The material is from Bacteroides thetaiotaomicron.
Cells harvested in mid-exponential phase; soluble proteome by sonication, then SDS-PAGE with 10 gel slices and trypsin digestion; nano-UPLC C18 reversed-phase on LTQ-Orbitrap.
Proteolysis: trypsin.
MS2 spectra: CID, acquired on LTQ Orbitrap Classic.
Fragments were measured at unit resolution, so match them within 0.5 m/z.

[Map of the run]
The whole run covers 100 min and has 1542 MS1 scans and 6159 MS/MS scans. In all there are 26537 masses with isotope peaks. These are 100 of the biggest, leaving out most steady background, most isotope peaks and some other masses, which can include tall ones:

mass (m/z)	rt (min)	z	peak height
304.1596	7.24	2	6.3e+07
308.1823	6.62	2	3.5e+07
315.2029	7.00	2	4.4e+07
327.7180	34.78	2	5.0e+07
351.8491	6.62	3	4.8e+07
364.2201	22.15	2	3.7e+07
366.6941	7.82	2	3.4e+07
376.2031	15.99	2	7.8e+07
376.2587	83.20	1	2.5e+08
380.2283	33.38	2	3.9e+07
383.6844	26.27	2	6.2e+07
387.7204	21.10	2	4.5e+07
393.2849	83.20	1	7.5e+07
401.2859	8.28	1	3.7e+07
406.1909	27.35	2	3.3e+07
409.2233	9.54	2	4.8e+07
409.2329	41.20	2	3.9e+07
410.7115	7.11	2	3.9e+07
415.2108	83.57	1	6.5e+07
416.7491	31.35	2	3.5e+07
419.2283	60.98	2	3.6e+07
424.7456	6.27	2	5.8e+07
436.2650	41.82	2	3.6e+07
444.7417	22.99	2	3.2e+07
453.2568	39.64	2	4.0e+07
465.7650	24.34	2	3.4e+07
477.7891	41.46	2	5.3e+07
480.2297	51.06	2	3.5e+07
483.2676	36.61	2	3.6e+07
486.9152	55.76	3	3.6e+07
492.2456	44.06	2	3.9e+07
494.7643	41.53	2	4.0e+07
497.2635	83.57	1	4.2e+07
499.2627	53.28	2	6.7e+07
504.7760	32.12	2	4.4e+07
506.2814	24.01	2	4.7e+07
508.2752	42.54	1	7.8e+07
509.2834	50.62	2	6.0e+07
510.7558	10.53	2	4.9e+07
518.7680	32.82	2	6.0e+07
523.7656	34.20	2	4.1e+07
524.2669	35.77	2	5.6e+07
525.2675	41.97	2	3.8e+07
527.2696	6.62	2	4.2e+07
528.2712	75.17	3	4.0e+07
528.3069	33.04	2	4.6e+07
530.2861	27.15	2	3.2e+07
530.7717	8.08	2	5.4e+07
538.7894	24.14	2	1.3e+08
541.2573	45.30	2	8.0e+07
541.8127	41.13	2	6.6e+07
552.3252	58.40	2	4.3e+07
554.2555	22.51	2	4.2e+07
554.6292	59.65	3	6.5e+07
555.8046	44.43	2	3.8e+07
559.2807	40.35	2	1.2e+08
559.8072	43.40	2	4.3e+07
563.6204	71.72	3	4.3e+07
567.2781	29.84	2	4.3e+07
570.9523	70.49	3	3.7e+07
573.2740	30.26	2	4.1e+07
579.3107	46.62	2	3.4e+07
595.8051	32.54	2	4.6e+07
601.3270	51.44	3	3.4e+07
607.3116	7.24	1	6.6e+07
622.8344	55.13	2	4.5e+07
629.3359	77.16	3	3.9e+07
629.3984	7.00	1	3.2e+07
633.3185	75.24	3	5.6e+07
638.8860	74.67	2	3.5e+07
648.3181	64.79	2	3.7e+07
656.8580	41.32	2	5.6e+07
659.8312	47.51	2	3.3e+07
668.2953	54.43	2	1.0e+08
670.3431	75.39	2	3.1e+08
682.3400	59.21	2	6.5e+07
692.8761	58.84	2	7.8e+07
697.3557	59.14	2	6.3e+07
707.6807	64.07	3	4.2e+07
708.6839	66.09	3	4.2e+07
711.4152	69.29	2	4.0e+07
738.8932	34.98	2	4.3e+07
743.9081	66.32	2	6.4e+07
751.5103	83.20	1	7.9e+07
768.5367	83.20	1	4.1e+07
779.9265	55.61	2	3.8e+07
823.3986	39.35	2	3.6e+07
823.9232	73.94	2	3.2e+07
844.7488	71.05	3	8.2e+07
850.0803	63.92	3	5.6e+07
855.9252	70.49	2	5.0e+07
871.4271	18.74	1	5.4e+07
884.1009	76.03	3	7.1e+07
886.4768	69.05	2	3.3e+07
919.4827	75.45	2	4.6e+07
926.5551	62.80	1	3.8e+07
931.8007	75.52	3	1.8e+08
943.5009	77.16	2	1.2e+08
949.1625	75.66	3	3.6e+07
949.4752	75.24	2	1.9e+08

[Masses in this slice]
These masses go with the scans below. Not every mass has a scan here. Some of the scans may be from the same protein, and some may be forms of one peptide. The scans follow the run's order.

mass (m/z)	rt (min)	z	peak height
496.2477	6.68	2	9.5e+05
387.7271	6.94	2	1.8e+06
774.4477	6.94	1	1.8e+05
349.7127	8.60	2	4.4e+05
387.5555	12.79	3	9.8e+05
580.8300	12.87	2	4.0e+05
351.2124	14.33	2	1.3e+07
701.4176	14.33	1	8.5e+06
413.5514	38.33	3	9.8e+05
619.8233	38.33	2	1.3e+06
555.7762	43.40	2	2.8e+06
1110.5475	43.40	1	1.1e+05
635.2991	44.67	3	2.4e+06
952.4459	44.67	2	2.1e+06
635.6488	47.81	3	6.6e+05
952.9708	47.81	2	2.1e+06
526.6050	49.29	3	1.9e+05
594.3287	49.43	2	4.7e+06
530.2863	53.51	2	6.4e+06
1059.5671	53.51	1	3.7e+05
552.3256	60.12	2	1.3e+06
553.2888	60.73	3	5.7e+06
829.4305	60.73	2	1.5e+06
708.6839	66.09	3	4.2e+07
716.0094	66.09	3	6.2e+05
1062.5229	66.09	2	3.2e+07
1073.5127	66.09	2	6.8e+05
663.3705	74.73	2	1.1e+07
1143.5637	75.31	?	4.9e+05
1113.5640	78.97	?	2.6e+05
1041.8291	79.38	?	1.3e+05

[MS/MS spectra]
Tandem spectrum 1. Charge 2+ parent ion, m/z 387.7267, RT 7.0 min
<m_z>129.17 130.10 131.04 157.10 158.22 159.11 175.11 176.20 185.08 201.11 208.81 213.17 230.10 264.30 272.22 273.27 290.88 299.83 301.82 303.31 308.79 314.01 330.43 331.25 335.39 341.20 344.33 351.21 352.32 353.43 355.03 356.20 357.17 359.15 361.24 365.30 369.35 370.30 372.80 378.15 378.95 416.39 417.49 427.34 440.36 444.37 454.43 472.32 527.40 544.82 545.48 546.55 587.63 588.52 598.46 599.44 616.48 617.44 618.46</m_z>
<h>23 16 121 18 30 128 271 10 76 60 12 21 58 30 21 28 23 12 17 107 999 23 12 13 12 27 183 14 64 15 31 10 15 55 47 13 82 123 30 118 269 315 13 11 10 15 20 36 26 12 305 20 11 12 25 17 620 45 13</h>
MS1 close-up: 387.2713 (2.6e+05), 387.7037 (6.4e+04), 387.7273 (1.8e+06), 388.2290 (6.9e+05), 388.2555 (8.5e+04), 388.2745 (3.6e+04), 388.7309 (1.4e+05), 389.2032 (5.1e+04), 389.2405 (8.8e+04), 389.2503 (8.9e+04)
Matched peaks: [(175.11, "y1"), (303.31, "y2"), (416.39, "y3"), (545.48, "y4"), (273.27, "y4 2+"), (616.48, "y5"), (308.79, "y5 2+"), (344.33, "y6 2+"), (159.11, "b2"), (230.10, "b3"), (359.15, "b4"), (472.32, "b5"), (158.22, "y1-NH3"), (527.40, "y4-H2O"), (598.46, "y5-H2O"), (341.20, "b4-H2O"), (131.04, "a2"), (378.95, "precursor-H2O 2+"), (417.49, "y3 isotope"), (546.55, "y4 isotope"), (617.44, "y5 isotope")]
Match: SAAELKR [confident, 99%]
From: OmpH family outer membrane protein (KQP68_04960, A0ABD7U8Y4)

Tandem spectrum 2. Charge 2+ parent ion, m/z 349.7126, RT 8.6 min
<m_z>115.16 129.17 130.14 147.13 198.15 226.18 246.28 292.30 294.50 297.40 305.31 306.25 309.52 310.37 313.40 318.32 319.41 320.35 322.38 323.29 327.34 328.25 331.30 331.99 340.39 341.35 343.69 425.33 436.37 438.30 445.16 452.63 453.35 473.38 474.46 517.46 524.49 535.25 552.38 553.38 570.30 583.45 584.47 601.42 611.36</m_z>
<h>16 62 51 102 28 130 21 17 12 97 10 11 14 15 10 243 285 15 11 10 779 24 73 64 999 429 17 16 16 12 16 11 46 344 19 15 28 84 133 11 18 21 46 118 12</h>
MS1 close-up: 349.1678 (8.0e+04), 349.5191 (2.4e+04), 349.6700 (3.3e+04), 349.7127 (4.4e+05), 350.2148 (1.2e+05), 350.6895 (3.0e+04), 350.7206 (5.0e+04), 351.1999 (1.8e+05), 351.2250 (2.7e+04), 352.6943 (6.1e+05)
Matched peaks: no assignments
Match: unidentified

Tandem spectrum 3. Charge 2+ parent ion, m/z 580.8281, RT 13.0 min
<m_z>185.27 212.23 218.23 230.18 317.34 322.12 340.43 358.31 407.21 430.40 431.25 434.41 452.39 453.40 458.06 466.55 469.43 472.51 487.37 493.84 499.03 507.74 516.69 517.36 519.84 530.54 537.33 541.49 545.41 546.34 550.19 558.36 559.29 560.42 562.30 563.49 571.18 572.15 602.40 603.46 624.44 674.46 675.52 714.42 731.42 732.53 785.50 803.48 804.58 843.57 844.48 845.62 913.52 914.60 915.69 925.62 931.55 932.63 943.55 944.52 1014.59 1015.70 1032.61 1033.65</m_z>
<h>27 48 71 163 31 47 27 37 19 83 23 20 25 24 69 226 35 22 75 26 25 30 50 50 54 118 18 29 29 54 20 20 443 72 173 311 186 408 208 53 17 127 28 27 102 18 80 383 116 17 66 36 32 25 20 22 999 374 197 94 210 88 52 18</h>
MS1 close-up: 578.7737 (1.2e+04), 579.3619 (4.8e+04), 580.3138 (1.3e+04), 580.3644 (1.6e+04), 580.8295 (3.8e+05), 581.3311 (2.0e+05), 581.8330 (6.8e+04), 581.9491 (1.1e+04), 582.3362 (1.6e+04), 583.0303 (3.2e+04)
Matched peaks: [(218.23, "y2"), (317.34, "y3"), (430.40, "y4"), (559.29, "y5"), (674.46, "y6"), (803.48, "y7"), (931.55, "y8"), (466.55, "y8 2+"), (530.54, "y9 2+"), (230.18, "b2"), (358.31, "b3"), (487.37, "b4"), (602.40, "b5"), (731.42, "b6"), (844.48, "b7"), (943.55, "b8"), (1014.59, "b9"), (541.49, "y5-H2O"), (785.50, "y7-H2O"), (913.52, "y8-H2O"), (212.23, "b2-H2O"), (340.43, "b3-H2O"), (469.43, "b4-H2O"), (714.42, "b6-NH3"), (925.62, "b8-H2O"), (572.15, "precursor-H2O 2+"), (431.25, "y4 isotope"), (560.42, "y5 isotope"), (603.46, "b5 isotope"), (675.52, "y6 isotope"), (732.53, "b6 isotope"), (804.58, "y7 isotope"), (845.62, "b7 isotope"), (932.63, "y8 isotope"), (944.52, "b8 isotope"), (1015.70, "b9 isotope")]
Match: TKKEDEIVAK [confident, 99%]
From: OmpH family outer membrane protein (KQP68_04960, A0ABD7U8Y4)

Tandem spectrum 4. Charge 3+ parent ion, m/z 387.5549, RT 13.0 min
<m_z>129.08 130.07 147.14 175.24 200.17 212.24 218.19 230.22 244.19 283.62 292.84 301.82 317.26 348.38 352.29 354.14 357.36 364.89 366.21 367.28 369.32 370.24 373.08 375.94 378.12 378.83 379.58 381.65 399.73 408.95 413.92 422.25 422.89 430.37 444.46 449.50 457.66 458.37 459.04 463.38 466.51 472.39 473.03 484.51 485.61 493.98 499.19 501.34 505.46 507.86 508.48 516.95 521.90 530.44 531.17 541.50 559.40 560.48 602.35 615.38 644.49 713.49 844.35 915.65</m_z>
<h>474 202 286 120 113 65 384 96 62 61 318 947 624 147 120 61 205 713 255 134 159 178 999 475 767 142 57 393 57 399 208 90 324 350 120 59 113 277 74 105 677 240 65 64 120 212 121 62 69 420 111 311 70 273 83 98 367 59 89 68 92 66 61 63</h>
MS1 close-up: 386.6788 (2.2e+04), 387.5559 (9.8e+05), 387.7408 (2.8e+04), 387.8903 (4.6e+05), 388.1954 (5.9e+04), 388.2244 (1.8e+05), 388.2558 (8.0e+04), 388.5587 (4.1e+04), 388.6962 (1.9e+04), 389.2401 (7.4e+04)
Same neutral mass as scan 3, in a different charge state and at about the same time. Shared peaks include scan 3's b5, b7, y2, y3, y4, y5, y8 2+ and y9 2+.
Matched peaks: [(147.14, "y1"), (218.19, "y2"), (317.26, "y3"), (430.37, "y4"), (559.40, "y5"), (466.51, "y8 2+"), (530.44, "y9 2+"), (230.22, "b2"), (244.19, "b4 2+"), (602.35, "b5"), (301.82, "b5 2+"), (366.21, "b6 2+"), (844.35, "b7"), (422.89, "b7 2+"), (472.39, "b8 2+"), (507.86, "b9 2+"), (129.08, "y1-H2O"), (200.17, "y2-H2O"), (212.24, "b2-H2O"), (292.84, "b5-H2O 2+"), (357.36, "b6-H2O 2+"), (413.92, "b7-H2O 2+"), (463.38, "b8-H2O 2+"), (381.65, "precursor-H2O 3+"), (560.48, "y5 isotope")]
Match: TKKEDEIVAK [confident, 99%]
From: OmpH family outer membrane protein (KQP68_04960, A0ABD7U8Y4)

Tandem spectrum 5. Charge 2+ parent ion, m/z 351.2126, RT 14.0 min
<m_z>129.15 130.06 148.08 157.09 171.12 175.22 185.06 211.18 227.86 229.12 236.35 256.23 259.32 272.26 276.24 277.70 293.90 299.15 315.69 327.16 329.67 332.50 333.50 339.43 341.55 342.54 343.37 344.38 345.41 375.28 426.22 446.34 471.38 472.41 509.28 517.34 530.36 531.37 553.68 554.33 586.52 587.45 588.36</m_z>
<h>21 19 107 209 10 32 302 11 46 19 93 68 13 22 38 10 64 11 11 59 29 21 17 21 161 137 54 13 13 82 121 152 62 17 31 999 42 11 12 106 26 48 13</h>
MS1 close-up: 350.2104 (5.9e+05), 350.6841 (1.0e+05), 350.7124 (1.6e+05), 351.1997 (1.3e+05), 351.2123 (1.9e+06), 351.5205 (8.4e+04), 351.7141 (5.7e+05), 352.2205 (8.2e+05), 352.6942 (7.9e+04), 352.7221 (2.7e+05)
Matched peaks: [(148.08, "y1"), (276.24, "y2"), (375.28, "y3"), (446.34, "y4"), (517.34, "y5"), (185.06, "b2"), (256.23, "b3"), (327.16, "b4"), (426.22, "b5"), (554.33, "b6"), (157.09, "a2")]
Match: ALAAVKE [confident, 99%]
From: Thiol peroxidase (tpx, A0A0P0FKD8)

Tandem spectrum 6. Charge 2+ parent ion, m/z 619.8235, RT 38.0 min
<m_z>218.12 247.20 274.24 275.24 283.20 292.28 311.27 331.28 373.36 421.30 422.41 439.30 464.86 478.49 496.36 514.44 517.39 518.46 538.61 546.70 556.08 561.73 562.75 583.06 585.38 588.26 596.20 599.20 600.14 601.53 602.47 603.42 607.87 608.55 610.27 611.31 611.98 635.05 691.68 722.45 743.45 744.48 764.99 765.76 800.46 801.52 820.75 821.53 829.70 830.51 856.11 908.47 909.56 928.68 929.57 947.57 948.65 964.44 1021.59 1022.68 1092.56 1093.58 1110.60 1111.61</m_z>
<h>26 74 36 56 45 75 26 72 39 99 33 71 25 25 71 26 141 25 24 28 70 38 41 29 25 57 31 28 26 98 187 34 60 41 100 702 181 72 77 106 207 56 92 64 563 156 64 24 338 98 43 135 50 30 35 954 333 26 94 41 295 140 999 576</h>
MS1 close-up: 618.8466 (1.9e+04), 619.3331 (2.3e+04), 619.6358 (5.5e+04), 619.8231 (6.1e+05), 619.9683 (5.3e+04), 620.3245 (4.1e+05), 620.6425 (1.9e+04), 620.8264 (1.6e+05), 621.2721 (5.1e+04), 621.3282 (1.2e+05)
Matched peaks: [(218.12, "y2"), (331.28, "y3"), (517.39, "y5"), (743.45, "y7"), (800.46, "y8"), (947.57, "y9"), (1110.60, "y10"), (292.28, "b2"), (439.30, "b3"), (496.36, "b4"), (722.45, "b6"), (908.47, "b8"), (1021.59, "b9"), (1092.56, "b10"), (929.57, "y9-H2O"), (274.24, "b2-H2O"), (275.24, "b2-NH3"), (421.30, "b3-H2O"), (611.31, "precursor-H2O 2+"), (518.46, "y5 isotope"), (744.48, "y7 isotope"), (801.52, "y8 isotope"), (909.56, "b8 isotope"), (948.65, "y9 isotope"), (1022.68, "b9 isotope"), (1111.61, "y10 isotope")]
Match: KYFGPEGELAK [confident, 99%]
From: OmpH family outer membrane protein (KQP68_04960, A0ABD7U8Y4)

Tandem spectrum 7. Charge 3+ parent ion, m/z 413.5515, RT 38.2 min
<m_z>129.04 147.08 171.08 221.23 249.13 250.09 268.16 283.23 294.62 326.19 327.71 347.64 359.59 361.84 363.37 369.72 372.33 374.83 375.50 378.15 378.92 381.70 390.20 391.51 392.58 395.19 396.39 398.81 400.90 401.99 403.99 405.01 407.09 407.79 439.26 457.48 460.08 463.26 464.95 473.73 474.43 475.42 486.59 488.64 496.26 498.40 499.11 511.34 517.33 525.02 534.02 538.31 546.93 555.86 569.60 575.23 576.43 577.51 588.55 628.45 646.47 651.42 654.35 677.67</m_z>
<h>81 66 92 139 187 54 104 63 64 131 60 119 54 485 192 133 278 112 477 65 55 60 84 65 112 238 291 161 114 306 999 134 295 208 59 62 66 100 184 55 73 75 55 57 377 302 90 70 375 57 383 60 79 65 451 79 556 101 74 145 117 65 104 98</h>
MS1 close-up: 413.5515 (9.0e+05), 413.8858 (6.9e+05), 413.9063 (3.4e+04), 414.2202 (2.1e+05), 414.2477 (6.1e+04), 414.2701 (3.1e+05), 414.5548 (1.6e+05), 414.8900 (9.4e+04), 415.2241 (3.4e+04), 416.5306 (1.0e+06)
The same neutral mass as scan 6, at another charge and at about the same time. Shared peaks include scan 6's b3, b4 and y5.
Matched peaks: [(147.08, "y1"), (517.33, "y5"), (646.47, "y6"), (372.33, "y7 2+"), (400.90, "y8 2+"), (474.43, "y9 2+"), (555.86, "y10 2+"), (439.26, "b3"), (496.26, "b4"), (361.84, "b6 2+"), (390.20, "b7 2+"), (511.34, "b9 2+"), (129.04, "y1-H2O"), (407.79, "precursor-H2O 3+")]
Match: KYFGPEGELAK [confident, 99%]
From: OmpH family outer membrane protein (KQP68_04960, A0ABD7U8Y4)

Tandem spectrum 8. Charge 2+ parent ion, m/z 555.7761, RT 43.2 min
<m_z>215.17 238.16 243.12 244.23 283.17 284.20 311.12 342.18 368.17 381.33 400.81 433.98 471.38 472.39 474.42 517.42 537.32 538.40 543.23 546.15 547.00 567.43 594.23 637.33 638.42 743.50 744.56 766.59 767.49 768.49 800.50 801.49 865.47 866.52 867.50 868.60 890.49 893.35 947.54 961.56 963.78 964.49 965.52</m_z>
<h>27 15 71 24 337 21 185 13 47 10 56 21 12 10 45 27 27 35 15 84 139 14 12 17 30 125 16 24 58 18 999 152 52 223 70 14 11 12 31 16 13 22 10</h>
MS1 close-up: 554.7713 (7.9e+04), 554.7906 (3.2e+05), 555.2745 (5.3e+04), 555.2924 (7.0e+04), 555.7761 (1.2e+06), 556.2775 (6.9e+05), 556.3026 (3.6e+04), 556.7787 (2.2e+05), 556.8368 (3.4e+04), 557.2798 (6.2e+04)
Relative to scan 6, this peptide measures about 128.09 Da lighter. The peaks in common include scan 6's y5, y7, y8 and y9. Moved by the same mass: scan 6's b3 to 311.12 (b2 here), b4 to 368.17 (b3 here), b10 to 964.49 (b9 here).
Matched peaks: [(517.42, "y5"), (743.50, "y7"), (800.50, "y8"), (400.81, "y8 2+"), (947.54, "y9"), (474.42, "y9 2+"), (311.12, "b2"), (368.17, "b3"), (964.49, "b9"), (283.17, "a2"), (865.47, "a8"), (547.00, "precursor-H2O 2+"), (744.56, "y7 isotope"), (801.49, "y8 isotope"), (965.52, "b9 isotope")]
Match: YFGPEGELAK [confident, 99%]
From: OmpH family outer membrane protein (KQP68_04960, A0ABD7U8Y4)

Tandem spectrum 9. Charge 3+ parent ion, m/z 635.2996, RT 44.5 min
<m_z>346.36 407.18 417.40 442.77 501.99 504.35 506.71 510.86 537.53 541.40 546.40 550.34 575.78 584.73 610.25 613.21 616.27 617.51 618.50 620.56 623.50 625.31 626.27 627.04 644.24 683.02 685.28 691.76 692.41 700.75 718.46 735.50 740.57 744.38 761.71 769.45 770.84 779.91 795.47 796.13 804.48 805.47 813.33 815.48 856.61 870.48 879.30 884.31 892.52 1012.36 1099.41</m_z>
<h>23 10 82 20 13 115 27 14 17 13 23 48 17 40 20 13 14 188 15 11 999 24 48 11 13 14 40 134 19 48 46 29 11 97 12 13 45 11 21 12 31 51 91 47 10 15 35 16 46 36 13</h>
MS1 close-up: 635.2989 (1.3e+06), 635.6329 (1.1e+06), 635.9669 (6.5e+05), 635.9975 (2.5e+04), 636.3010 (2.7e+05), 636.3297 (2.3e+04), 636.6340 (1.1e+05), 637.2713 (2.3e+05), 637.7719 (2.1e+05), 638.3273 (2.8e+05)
Matched peaks: [(346.36, "y3"), (417.40, "y4"), (504.35, "y5"), (617.51, "y6"), (718.46, "y7"), (805.47, "y8"), (892.52, "y9"), (546.40, "y11 2+"), (610.25, "y12 2+"), (685.28, "b5"), (813.33, "b6"), (1012.36, "b8"), (506.71, "b8 2+"), (550.34, "b9 2+"), (744.38, "b13 2+"), (815.48, "b15 2+"), (804.48, "y15-H2O 2+"), (735.50, "b13-H2O 2+"), (770.84, "b14-H2O 2+"), (691.76, "y13 2+ or b12-H2O 2+"), (618.50, "y6 isotope")]
Match: MFQDYQAQSSTLSAAQK [confident, 99%]
From: OmpH family outer membrane protein (KQP68_04960, A0ABD7U8Y4)

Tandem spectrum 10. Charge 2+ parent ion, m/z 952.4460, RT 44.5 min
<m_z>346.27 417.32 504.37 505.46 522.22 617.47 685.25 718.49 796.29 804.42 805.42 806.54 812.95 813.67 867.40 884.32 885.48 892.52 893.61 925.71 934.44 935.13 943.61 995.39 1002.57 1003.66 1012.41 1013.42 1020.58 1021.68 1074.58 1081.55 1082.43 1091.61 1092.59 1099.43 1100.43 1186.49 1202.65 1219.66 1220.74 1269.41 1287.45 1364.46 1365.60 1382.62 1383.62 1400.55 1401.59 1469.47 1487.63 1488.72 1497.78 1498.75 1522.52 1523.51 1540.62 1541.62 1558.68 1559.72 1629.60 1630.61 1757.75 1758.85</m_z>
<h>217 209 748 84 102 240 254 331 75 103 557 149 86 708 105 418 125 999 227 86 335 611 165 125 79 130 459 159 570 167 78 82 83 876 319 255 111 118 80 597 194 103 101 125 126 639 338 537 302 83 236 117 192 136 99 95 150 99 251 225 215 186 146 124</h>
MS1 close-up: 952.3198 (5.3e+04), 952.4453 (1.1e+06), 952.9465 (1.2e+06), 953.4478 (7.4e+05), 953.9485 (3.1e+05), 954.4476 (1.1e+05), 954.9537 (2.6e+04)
The same neutral mass as scan 9, at another charge and at about the same time. Recurring here: scan 9's b8, y3, y4, y5, y6, y7, y8 and y9.
Matched peaks: [(346.27, "y3"), (417.32, "y4"), (504.37, "y5"), (617.47, "y6"), (718.49, "y7"), (805.42, "y8"), (892.52, "y9"), (1020.58, "y10"), (1091.61, "y11"), (1219.66, "y12"), (1382.62, "y13"), (1497.78, "y14"), (813.67, "y15 2+"), (522.22, "b4"), (685.25, "b5"), (884.32, "b7"), (1012.41, "b8"), (1099.43, "b9"), (1186.49, "b10"), (1287.45, "b11"), (1400.55, "b12"), (1487.63, "b13"), (1558.68, "b14"), (1629.60, "b15"), (1757.75, "b16"), (1002.57, "y10-H2O"), (1074.58, "y11-NH3"), (1202.65, "y12-NH3"), (1365.60, "y13-NH3"), (804.42, "y15-H2O 2+"), (796.29, "b6-NH3"), (867.40, "b7-NH3"), (995.39, "b8-NH3"), (1081.55, "b9-H2O"), (1082.43, "b9-NH3"), (1540.62, "b14-H2O"), (943.61, "precursor-H2O 2+"), (505.46, "y5 isotope"), (806.54, "y8 isotope"), (885.48, "b7 isotope"), (893.61, "y9 isotope"), (1013.42, "b8 isotope"), (1021.68, "y10 isotope"), (1092.59, "y11 isotope"), (1100.43, "b9 isotope"), (1220.74, "y12 isotope"), (1383.62, "y13 isotope"), (1401.59, "b12 isotope"), (1488.72, "b13 isotope"), (1498.75, "y14 isotope"), (1541.62, "b14-H2O isotope"), (1559.72, "b14 isotope"), (1630.61, "b15 isotope"), (1758.85, "b16 isotope")]
Match: MFQDYQAQSSTLSAAQK [confident, 99%]
From: OmpH family outer membrane protein (KQP68_04960, A0ABD7U8Y4)

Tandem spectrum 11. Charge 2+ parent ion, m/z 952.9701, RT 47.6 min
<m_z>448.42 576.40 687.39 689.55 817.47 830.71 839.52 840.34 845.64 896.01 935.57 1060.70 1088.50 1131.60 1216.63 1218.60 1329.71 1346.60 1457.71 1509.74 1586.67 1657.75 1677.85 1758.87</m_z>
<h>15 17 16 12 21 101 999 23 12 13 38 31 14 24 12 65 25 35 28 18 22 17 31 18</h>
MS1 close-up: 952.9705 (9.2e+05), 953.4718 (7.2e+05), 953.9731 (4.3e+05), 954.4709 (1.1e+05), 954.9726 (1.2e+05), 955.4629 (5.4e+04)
Matched peaks: [(576.40, "y5"), (817.47, "y7"), (1060.70, "y9"), (1131.60, "y10"), (1218.60, "y11"), (1346.60, "y12"), (1509.74, "y13"), (1677.85, "y15"), (839.52, "y15 2+"), (687.39, "b6"), (1088.50, "b10"), (1216.63, "b11"), (1457.71, "b13"), (1586.67, "b14"), (1657.75, "b15"), (1758.87, "b16"), (830.71, "y15-H2O 2+")]
Match: NIPAYQSANEQLQEATK [confident, 99%]
From: OmpH family outer membrane protein (KQP68_04960, A0ABD7U8Y4)

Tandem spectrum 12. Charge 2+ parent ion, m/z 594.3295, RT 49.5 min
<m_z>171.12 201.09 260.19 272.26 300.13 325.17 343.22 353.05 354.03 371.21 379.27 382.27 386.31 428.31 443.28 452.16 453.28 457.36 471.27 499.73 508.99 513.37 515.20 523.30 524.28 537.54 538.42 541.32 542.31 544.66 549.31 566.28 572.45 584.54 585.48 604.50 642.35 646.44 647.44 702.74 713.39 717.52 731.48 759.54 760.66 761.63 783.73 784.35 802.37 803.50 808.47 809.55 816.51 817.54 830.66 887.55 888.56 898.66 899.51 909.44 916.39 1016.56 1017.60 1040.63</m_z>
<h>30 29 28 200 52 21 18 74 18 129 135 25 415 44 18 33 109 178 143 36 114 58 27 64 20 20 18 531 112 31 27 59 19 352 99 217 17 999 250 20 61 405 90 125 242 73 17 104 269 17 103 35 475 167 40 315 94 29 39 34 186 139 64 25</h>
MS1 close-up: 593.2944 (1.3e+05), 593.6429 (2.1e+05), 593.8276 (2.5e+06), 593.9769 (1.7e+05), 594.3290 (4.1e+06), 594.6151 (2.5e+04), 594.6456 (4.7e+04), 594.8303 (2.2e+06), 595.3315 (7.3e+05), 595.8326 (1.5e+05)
Matched peaks: [(272.26, "y2"), (386.31, "y3"), (457.36, "y4"), (604.50, "y5"), (717.52, "y6"), (830.66, "y7"), (887.55, "y8"), (471.27, "b6"), (584.54, "b7"), (731.48, "b8"), (802.37, "b9"), (916.39, "b10"), (453.28, "b6-H2O"), (566.28, "b7-H2O"), (713.39, "b8-H2O"), (898.66, "b10-H2O"), (899.51, "b10-NH3"), (803.50, "b9 isotope"), (888.56, "y8 isotope")]
Match: ASAAGIIFANPR [confident, 99%]
From: OmpH family outer membrane protein (KQP68_04960, A0ABD7U8Y4)

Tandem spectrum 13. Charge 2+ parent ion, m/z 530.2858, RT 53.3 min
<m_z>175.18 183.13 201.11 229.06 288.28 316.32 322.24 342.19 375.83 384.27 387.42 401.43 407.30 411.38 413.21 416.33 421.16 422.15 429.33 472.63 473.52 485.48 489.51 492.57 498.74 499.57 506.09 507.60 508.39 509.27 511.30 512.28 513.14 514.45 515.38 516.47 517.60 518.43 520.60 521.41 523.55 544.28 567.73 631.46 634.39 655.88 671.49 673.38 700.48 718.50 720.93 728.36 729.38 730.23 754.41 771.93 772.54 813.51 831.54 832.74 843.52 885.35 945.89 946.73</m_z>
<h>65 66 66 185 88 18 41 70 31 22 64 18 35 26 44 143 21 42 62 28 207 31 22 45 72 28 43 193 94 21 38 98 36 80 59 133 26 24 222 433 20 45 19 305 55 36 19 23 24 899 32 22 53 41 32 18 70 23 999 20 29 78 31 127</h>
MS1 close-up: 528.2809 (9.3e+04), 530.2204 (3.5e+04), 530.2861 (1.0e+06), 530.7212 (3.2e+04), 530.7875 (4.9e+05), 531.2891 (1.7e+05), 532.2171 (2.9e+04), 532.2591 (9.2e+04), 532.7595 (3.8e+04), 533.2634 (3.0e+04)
Matched peaks: [(175.18, "y1"), (288.28, "y2"), (387.42, "y3"), (516.47, "y4"), (631.46, "y5"), (718.50, "y6"), (831.54, "y7"), (416.33, "y7 2+"), (946.73, "y8"), (229.06, "b2"), (342.19, "b3"), (429.33, "b4"), (544.28, "b5"), (673.38, "b6"), (772.54, "b7"), (700.48, "y6-H2O"), (813.51, "y7-H2O"), (411.38, "b4-H2O"), (754.41, "b7-H2O"), (201.11, "a2"), (521.41, "precursor-H2O 2+"), (517.60, "y4 isotope")]
Match: IDISDEVLR [confident, 99%]
From: OmpH family outer membrane protein (KQP68_04960, A0ABD7U8Y4)

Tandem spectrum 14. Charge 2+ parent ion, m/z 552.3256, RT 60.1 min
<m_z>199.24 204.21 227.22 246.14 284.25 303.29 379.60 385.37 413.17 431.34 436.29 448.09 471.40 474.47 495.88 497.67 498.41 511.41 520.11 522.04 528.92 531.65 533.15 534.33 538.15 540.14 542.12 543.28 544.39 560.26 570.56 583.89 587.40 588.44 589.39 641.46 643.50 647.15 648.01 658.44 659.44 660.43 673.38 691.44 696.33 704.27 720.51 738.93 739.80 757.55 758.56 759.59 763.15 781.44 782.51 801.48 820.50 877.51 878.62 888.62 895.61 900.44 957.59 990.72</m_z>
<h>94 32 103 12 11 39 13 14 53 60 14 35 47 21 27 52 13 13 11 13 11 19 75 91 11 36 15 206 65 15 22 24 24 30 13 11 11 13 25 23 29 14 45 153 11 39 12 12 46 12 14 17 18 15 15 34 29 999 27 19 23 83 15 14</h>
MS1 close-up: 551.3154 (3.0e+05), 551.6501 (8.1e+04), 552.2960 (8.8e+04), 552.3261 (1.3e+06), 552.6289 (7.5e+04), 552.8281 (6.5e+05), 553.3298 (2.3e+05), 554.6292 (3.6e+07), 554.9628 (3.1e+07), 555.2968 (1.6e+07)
Matched peaks: [(204.21, "y2"), (303.29, "y3"), (431.34, "y4"), (691.44, "y6"), (820.50, "y7"), (877.51, "y8"), (495.88, "y9 2+"), (227.22, "b2"), (673.38, "b6"), (801.48, "b7"), (900.44, "b8"), (199.24, "a2"), (543.28, "precursor-H2O 2+"), (878.62, "y8 isotope")]
Match: LIGEFIQVGK [confident, 99%]
From: Thiol peroxidase (tpx, A0A0P0FKD8)

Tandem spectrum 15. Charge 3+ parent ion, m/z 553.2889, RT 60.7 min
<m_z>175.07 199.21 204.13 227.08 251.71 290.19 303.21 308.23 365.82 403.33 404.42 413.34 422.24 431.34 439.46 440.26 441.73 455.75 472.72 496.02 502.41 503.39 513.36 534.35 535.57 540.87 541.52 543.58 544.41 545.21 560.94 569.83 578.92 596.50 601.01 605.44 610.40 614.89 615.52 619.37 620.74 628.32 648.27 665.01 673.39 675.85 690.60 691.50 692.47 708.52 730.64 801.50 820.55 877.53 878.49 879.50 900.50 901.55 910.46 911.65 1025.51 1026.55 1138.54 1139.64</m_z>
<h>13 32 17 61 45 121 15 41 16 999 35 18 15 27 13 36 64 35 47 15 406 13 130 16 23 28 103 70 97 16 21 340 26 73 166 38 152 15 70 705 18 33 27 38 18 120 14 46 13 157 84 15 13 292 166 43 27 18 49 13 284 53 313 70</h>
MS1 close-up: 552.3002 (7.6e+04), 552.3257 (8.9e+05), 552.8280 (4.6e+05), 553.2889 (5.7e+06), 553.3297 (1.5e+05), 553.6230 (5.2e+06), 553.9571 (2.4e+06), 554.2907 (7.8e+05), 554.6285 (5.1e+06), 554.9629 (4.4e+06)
Matched peaks: [(290.19, "y2"), (403.33, "y3"), (502.41, "y4"), (251.71, "y4 2+"), (615.52, "y5"), (308.23, "y5 2+"), (730.64, "y6"), (544.41, "y9 2+"), (601.01, "y10 2+"), (665.01, "y11 2+"), (578.92, "b10 2+"), (535.57, "y9-H2O 2+"), (440.26, "b4-H2O"), (691.50, "b6-NH3"), (910.46, "b8-H2O"), (1025.51, "b9-H2O"), (513.36, "b9-H2O 2+"), (569.83, "b10-H2O 2+"), (619.37, "b11-H2O 2+"), (675.85, "b12-H2O 2+"), (708.52, "b6 or y12 2+"), (404.42, "y3 isotope"), (503.39, "y4 isotope"), (692.47, "b6-NH3 isotope"), (911.65, "b8-H2O isotope")]
Match: ELSQLHGYDLVLDR [confident, 99%]
From: OmpH family outer membrane protein (KQP68_04960, A0ABD7U8Y4)

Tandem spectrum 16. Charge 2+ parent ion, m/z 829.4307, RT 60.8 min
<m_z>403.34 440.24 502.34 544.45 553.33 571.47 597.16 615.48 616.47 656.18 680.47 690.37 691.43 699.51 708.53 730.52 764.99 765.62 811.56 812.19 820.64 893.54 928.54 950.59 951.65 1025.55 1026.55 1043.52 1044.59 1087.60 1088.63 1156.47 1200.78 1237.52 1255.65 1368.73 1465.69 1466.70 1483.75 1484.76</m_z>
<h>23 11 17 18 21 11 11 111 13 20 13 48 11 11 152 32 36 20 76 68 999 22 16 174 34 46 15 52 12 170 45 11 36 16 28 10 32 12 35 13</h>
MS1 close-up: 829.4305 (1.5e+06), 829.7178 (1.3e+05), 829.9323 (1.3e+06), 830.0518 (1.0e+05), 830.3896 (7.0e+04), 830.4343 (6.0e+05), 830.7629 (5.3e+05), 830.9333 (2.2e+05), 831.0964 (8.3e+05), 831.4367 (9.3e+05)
The same neutral mass as scan 15, at another charge and at about the same time. The peaks in common include scan 15's y3, y4, y5 and y6.
Matched peaks: [(403.34, "y3"), (502.34, "y4"), (615.48, "y5"), (730.52, "y6"), (893.54, "y7"), (950.59, "y8"), (1087.60, "y9"), (1200.78, "y10"), (764.99, "y13 2+"), (708.53, "b6"), (928.54, "b8"), (1043.52, "b9"), (1255.65, "b11"), (1483.75, "b13"), (553.33, "b5-H2O"), (690.37, "b6-H2O"), (1025.55, "b9-H2O"), (1465.69, "b13-H2O"), (820.64, "precursor-H2O 2+"), (616.47, "y5 isotope"), (951.65, "y8 isotope"), (1044.59, "b9 isotope"), (1088.63, "y9 isotope"), (1484.76, "b13 isotope")]
Match: ELSQLHGYDLVLDR [confident, 99%]
From: OmpH family outer membrane protein (KQP68_04960, A0ABD7U8Y4)

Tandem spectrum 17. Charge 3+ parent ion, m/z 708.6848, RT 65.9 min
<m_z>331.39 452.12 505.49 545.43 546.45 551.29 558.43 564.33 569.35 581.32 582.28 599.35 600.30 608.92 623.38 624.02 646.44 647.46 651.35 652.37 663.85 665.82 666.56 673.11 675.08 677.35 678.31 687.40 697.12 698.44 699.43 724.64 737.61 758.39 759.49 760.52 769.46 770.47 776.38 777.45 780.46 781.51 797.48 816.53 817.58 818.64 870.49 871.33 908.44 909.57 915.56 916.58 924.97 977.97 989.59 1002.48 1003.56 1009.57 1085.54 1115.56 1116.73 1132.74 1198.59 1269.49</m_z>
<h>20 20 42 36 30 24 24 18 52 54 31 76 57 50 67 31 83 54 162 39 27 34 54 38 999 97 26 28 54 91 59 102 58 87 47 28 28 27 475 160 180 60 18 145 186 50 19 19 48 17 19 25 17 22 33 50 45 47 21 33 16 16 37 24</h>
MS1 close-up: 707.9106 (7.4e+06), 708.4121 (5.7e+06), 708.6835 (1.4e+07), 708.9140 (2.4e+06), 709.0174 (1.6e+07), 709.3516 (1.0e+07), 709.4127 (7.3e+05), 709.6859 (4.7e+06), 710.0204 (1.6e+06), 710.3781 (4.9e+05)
Matched peaks: [(651.35, "y5"), (780.46, "y6"), (908.44, "y7"), (1009.57, "y8"), (675.08, "y11 2+"), (724.64, "y12 2+"), (564.33, "b5"), (677.35, "b6"), (776.38, "b7"), (1002.48, "b9"), (1115.56, "b10"), (558.43, "b10 2+"), (608.92, "b11 2+"), (989.59, "b17 2+"), (758.39, "b7-H2O"), (663.85, "b12-H2O 2+"), (652.37, "y5 isotope"), (678.31, "b6 isotope"), (759.49, "b7-H2O isotope"), (777.45, "b7 isotope"), (781.51, "y6 isotope"), (909.57, "y7 isotope"), (1116.73, "b10 isotope")]
Match: VAYTELVPEITQEPDYEK [probable, 90%]
From: Thiol peroxidase (tpx, A0A0P0FKD8)

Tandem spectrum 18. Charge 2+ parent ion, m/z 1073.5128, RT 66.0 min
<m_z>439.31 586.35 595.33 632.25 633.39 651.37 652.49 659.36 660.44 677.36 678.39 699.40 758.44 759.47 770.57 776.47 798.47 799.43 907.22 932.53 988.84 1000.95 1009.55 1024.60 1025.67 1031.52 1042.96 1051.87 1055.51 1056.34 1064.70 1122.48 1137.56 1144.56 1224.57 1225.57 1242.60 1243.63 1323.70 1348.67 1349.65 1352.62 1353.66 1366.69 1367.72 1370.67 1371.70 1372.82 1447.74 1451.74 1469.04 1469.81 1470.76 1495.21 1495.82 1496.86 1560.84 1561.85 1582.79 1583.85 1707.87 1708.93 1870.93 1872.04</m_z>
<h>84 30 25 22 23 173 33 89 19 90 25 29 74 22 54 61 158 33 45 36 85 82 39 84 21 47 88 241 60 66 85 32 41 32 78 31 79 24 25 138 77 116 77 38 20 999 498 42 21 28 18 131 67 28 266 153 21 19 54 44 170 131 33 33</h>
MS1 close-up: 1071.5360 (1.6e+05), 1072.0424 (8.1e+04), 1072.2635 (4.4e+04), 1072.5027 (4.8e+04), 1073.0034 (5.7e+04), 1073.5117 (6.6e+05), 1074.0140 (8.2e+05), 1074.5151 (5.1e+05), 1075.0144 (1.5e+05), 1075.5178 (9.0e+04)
Relative to scan 17, the neutral mass is about 21.98 Da heavier. Shared peaks include that scan's b6, b7, y5 and y8. Shifted by that mass: scan 17's b9 to 1024.60, b10 to 1137.56.
Matched peaks: [(439.31, "y3"), (651.37, "y5"), (1009.55, "y8"), (1122.48, "y9"), (1370.67, "y11"), (1469.81, "y12"), (1582.79, "y13"), (907.22, "y15 2+"), (988.84, "y16 2+"), (677.36, "b6"), (776.47, "b7"), (1024.60, "b9"), (1137.56, "b10"), (1366.69, "b12"), (1495.82, "b13"), (1707.87, "b15"), (1870.93, "b16"), (633.39, "y5-H2O"), (1352.62, "y11-H2O"), (1451.74, "y12-H2O"), (659.36, "b6-H2O"), (758.44, "b7-H2O"), (1348.67, "b12-H2O"), (1064.70, "precursor-H2O 2+"), (652.49, "y5 isotope"), (678.39, "b6 isotope"), (1025.67, "b9 isotope"), (1367.72, "b12 isotope"), (1371.70, "y11 isotope"), (1470.76, "y12 isotope"), (1496.86, "b13 isotope"), (1583.85, "y13 isotope"), (1708.93, "b15 isotope"), (1872.04, "b16 isotope")]
Match: VAYTELVPEITQEPDYEK, carrying a sodium ion in place of a proton (+21.982 Da) at an undetermined site [probable, 90%]
From: Thiol peroxidase (tpx, A0A0P0FKD8)

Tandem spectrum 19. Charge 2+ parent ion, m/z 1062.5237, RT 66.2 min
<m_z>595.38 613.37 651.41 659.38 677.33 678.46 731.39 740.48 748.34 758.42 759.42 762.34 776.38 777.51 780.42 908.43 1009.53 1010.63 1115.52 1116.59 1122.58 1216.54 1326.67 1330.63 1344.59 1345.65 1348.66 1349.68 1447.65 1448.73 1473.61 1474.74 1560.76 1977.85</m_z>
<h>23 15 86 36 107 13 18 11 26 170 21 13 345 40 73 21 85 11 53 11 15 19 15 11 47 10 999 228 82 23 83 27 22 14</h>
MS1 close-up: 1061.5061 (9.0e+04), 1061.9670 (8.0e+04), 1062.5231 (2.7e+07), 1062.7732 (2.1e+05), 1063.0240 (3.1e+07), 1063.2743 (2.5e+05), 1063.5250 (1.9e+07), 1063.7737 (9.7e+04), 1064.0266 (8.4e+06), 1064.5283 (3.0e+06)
Same neutral mass as scan 17, in a different charge state and at about the same time. The peaks in common include scan 17's b6, b7, b10, y5, y6, y7 and y8.
Matched peaks: [(651.41, "y5"), (780.42, "y6"), (908.43, "y7"), (1009.53, "y8"), (1348.66, "y11"), (1447.65, "y12"), (1560.76, "y13"), (677.33, "b6"), (776.38, "b7"), (1115.52, "b10"), (1216.54, "b11"), (1344.59, "b12"), (1473.61, "b13"), (1977.85, "b17"), (1330.63, "y11-H2O"), (659.38, "b6-H2O"), (758.42, "b7-H2O"), (1326.67, "b12-H2O"), (748.34, "a7"), (678.46, "b6 isotope"), (759.42, "b7-H2O isotope"), (777.51, "b7 isotope"), (1010.63, "y8 isotope"), (1116.59, "b10 isotope"), (1345.65, "b12 isotope"), (1349.68, "y11 isotope"), (1448.73, "y12 isotope"), (1474.74, "b13 isotope")]
Match: VAYTELVPEITQEPDYEK [confident, 99%]
From: Thiol peroxidase (tpx, A0A0P0FKD8)

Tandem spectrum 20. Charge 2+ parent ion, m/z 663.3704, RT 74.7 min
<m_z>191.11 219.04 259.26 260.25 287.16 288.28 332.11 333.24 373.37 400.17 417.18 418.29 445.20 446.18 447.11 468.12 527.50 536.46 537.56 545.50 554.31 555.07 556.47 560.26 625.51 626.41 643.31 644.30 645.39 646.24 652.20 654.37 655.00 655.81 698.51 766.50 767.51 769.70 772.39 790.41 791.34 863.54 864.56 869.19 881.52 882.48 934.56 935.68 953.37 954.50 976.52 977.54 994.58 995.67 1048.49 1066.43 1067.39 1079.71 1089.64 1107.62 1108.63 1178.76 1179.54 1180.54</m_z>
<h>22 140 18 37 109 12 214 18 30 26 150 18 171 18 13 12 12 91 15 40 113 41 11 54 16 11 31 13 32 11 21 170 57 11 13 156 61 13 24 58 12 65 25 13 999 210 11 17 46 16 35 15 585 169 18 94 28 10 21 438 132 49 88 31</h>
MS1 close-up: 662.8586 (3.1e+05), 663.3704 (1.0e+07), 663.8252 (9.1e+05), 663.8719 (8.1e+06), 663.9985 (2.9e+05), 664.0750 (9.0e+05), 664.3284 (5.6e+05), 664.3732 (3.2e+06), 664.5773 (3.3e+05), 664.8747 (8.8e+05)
Matched peaks: [(260.25, "y2"), (373.37, "y3"), (536.46, "y4"), (766.50, "y6"), (881.52, "y7"), (994.58, "y8"), (1107.62, "y9"), (554.31, "y9 2+"), (1178.76, "y10"), (219.04, "b2"), (332.11, "b3"), (445.20, "b4"), (560.26, "b5"), (790.41, "b7"), (953.37, "b8"), (1066.43, "b9"), (1179.54, "b10"), (863.54, "y7-H2O"), (976.52, "y8-H2O"), (1089.64, "y9-H2O"), (643.31, "b6-H2O"), (772.39, "b7-H2O"), (191.11, "a2"), (417.18, "a4"), (654.37, "precursor-H2O 2+"), (446.18, "b4 isotope"), (537.56, "y4 isotope"), (644.30, "b6-H2O isotope"), (767.51, "y6 isotope"), (791.34, "b7 isotope"), (882.48, "y7 isotope"), (954.50, "b8 isotope"), (995.67, "y8 isotope"), (1067.39, "b9 isotope"), (1108.63, "y9 isotope"), (1180.54, "b10 isotope")]
Match: FALIDTEYILK [confident, 99%]
From: OmpH family outer membrane protein (KQP68_04960, A0ABD7U8Y4)

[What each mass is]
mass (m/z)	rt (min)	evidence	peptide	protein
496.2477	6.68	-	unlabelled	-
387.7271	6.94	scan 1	SAAELKR	OmpH family outer membrane protein (A0ABD7U8Y4)
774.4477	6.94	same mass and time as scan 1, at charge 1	SAAELKR	OmpH family outer membrane protein (A0ABD7U8Y4)
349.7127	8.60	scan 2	unlabelled	-
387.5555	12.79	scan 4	TKKEDEIVAK	OmpH family outer membrane protein (A0ABD7U8Y4)
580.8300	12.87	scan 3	TKKEDEIVAK	OmpH family outer membrane protein (A0ABD7U8Y4)
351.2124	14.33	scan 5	ALAAVKE	tpx
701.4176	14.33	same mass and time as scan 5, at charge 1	ALAAVKE	tpx
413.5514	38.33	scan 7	KYFGPEGELAK	OmpH family outer membrane protein (A0ABD7U8Y4)
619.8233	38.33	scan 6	KYFGPEGELAK	OmpH family outer membrane protein (A0ABD7U8Y4)
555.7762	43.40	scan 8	YFGPEGELAK	OmpH family outer membrane protein (A0ABD7U8Y4)
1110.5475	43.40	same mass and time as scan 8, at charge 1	YFGPEGELAK	OmpH family outer membrane protein (A0ABD7U8Y4)
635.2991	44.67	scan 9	MFQDYQAQSSTLSAAQK	OmpH family outer membrane protein (A0ABD7U8Y4)
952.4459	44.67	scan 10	MFQDYQAQSSTLSAAQK	OmpH family outer membrane protein (A0ABD7U8Y4)
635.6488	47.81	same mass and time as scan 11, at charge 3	NIPAYQSANEQLQEATK	OmpH family outer membrane protein (A0ABD7U8Y4)
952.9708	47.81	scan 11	NIPAYQSANEQLQEATK	OmpH family outer membrane protein (A0ABD7U8Y4)
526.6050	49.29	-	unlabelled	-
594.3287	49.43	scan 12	ASAAGIIFANPR	OmpH family outer membrane protein (A0ABD7U8Y4)
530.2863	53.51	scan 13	IDISDEVLR	OmpH family outer membrane protein (A0ABD7U8Y4)
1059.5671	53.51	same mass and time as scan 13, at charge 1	IDISDEVLR	OmpH family outer membrane protein (A0ABD7U8Y4)
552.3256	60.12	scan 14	LIGEFIQVGK	tpx
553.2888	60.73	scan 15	ELSQLHGYDLVLDR	OmpH family outer membrane protein (A0ABD7U8Y4)
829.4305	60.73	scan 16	ELSQLHGYDLVLDR	OmpH family outer membrane protein (A0ABD7U8Y4)
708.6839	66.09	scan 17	VAYTELVPEITQEPDYEK	tpx
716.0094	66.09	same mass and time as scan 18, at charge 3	VAYTELVPEITQEPDYEK with a sodium ion in place of a proton (+21.982 Da) (unlocalised)	tpx
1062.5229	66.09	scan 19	VAYTELVPEITQEPDYEK	tpx
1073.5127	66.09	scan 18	VAYTELVPEITQEPDYEK, carrying a sodium ion in place of a proton (+21.982 Da) at an undetermined site	tpx
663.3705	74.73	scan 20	FALIDTEYILK	OmpH family outer membrane protein (A0ABD7U8Y4)
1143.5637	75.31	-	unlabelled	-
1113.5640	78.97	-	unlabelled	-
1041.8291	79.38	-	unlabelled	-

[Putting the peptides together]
- Scans 1, 3, 4, 6, 7, 8, 9, 10, 11, 12, 13, 15, 16 and 20: 10 peptides of OmpH family outer membrane protein (KQP68_04960, A0ABD7U8Y4). These scans cover residues 23-50, 66-92, 95-112 and 131-165 of its 171 residues.
- Scans 5, 14, 17, 18 and 19: 3 peptides of Thiol peroxidase (tpx, A0A0P0FKD8). These scans cover residues 13-22 and 143-167 of its 167 residues.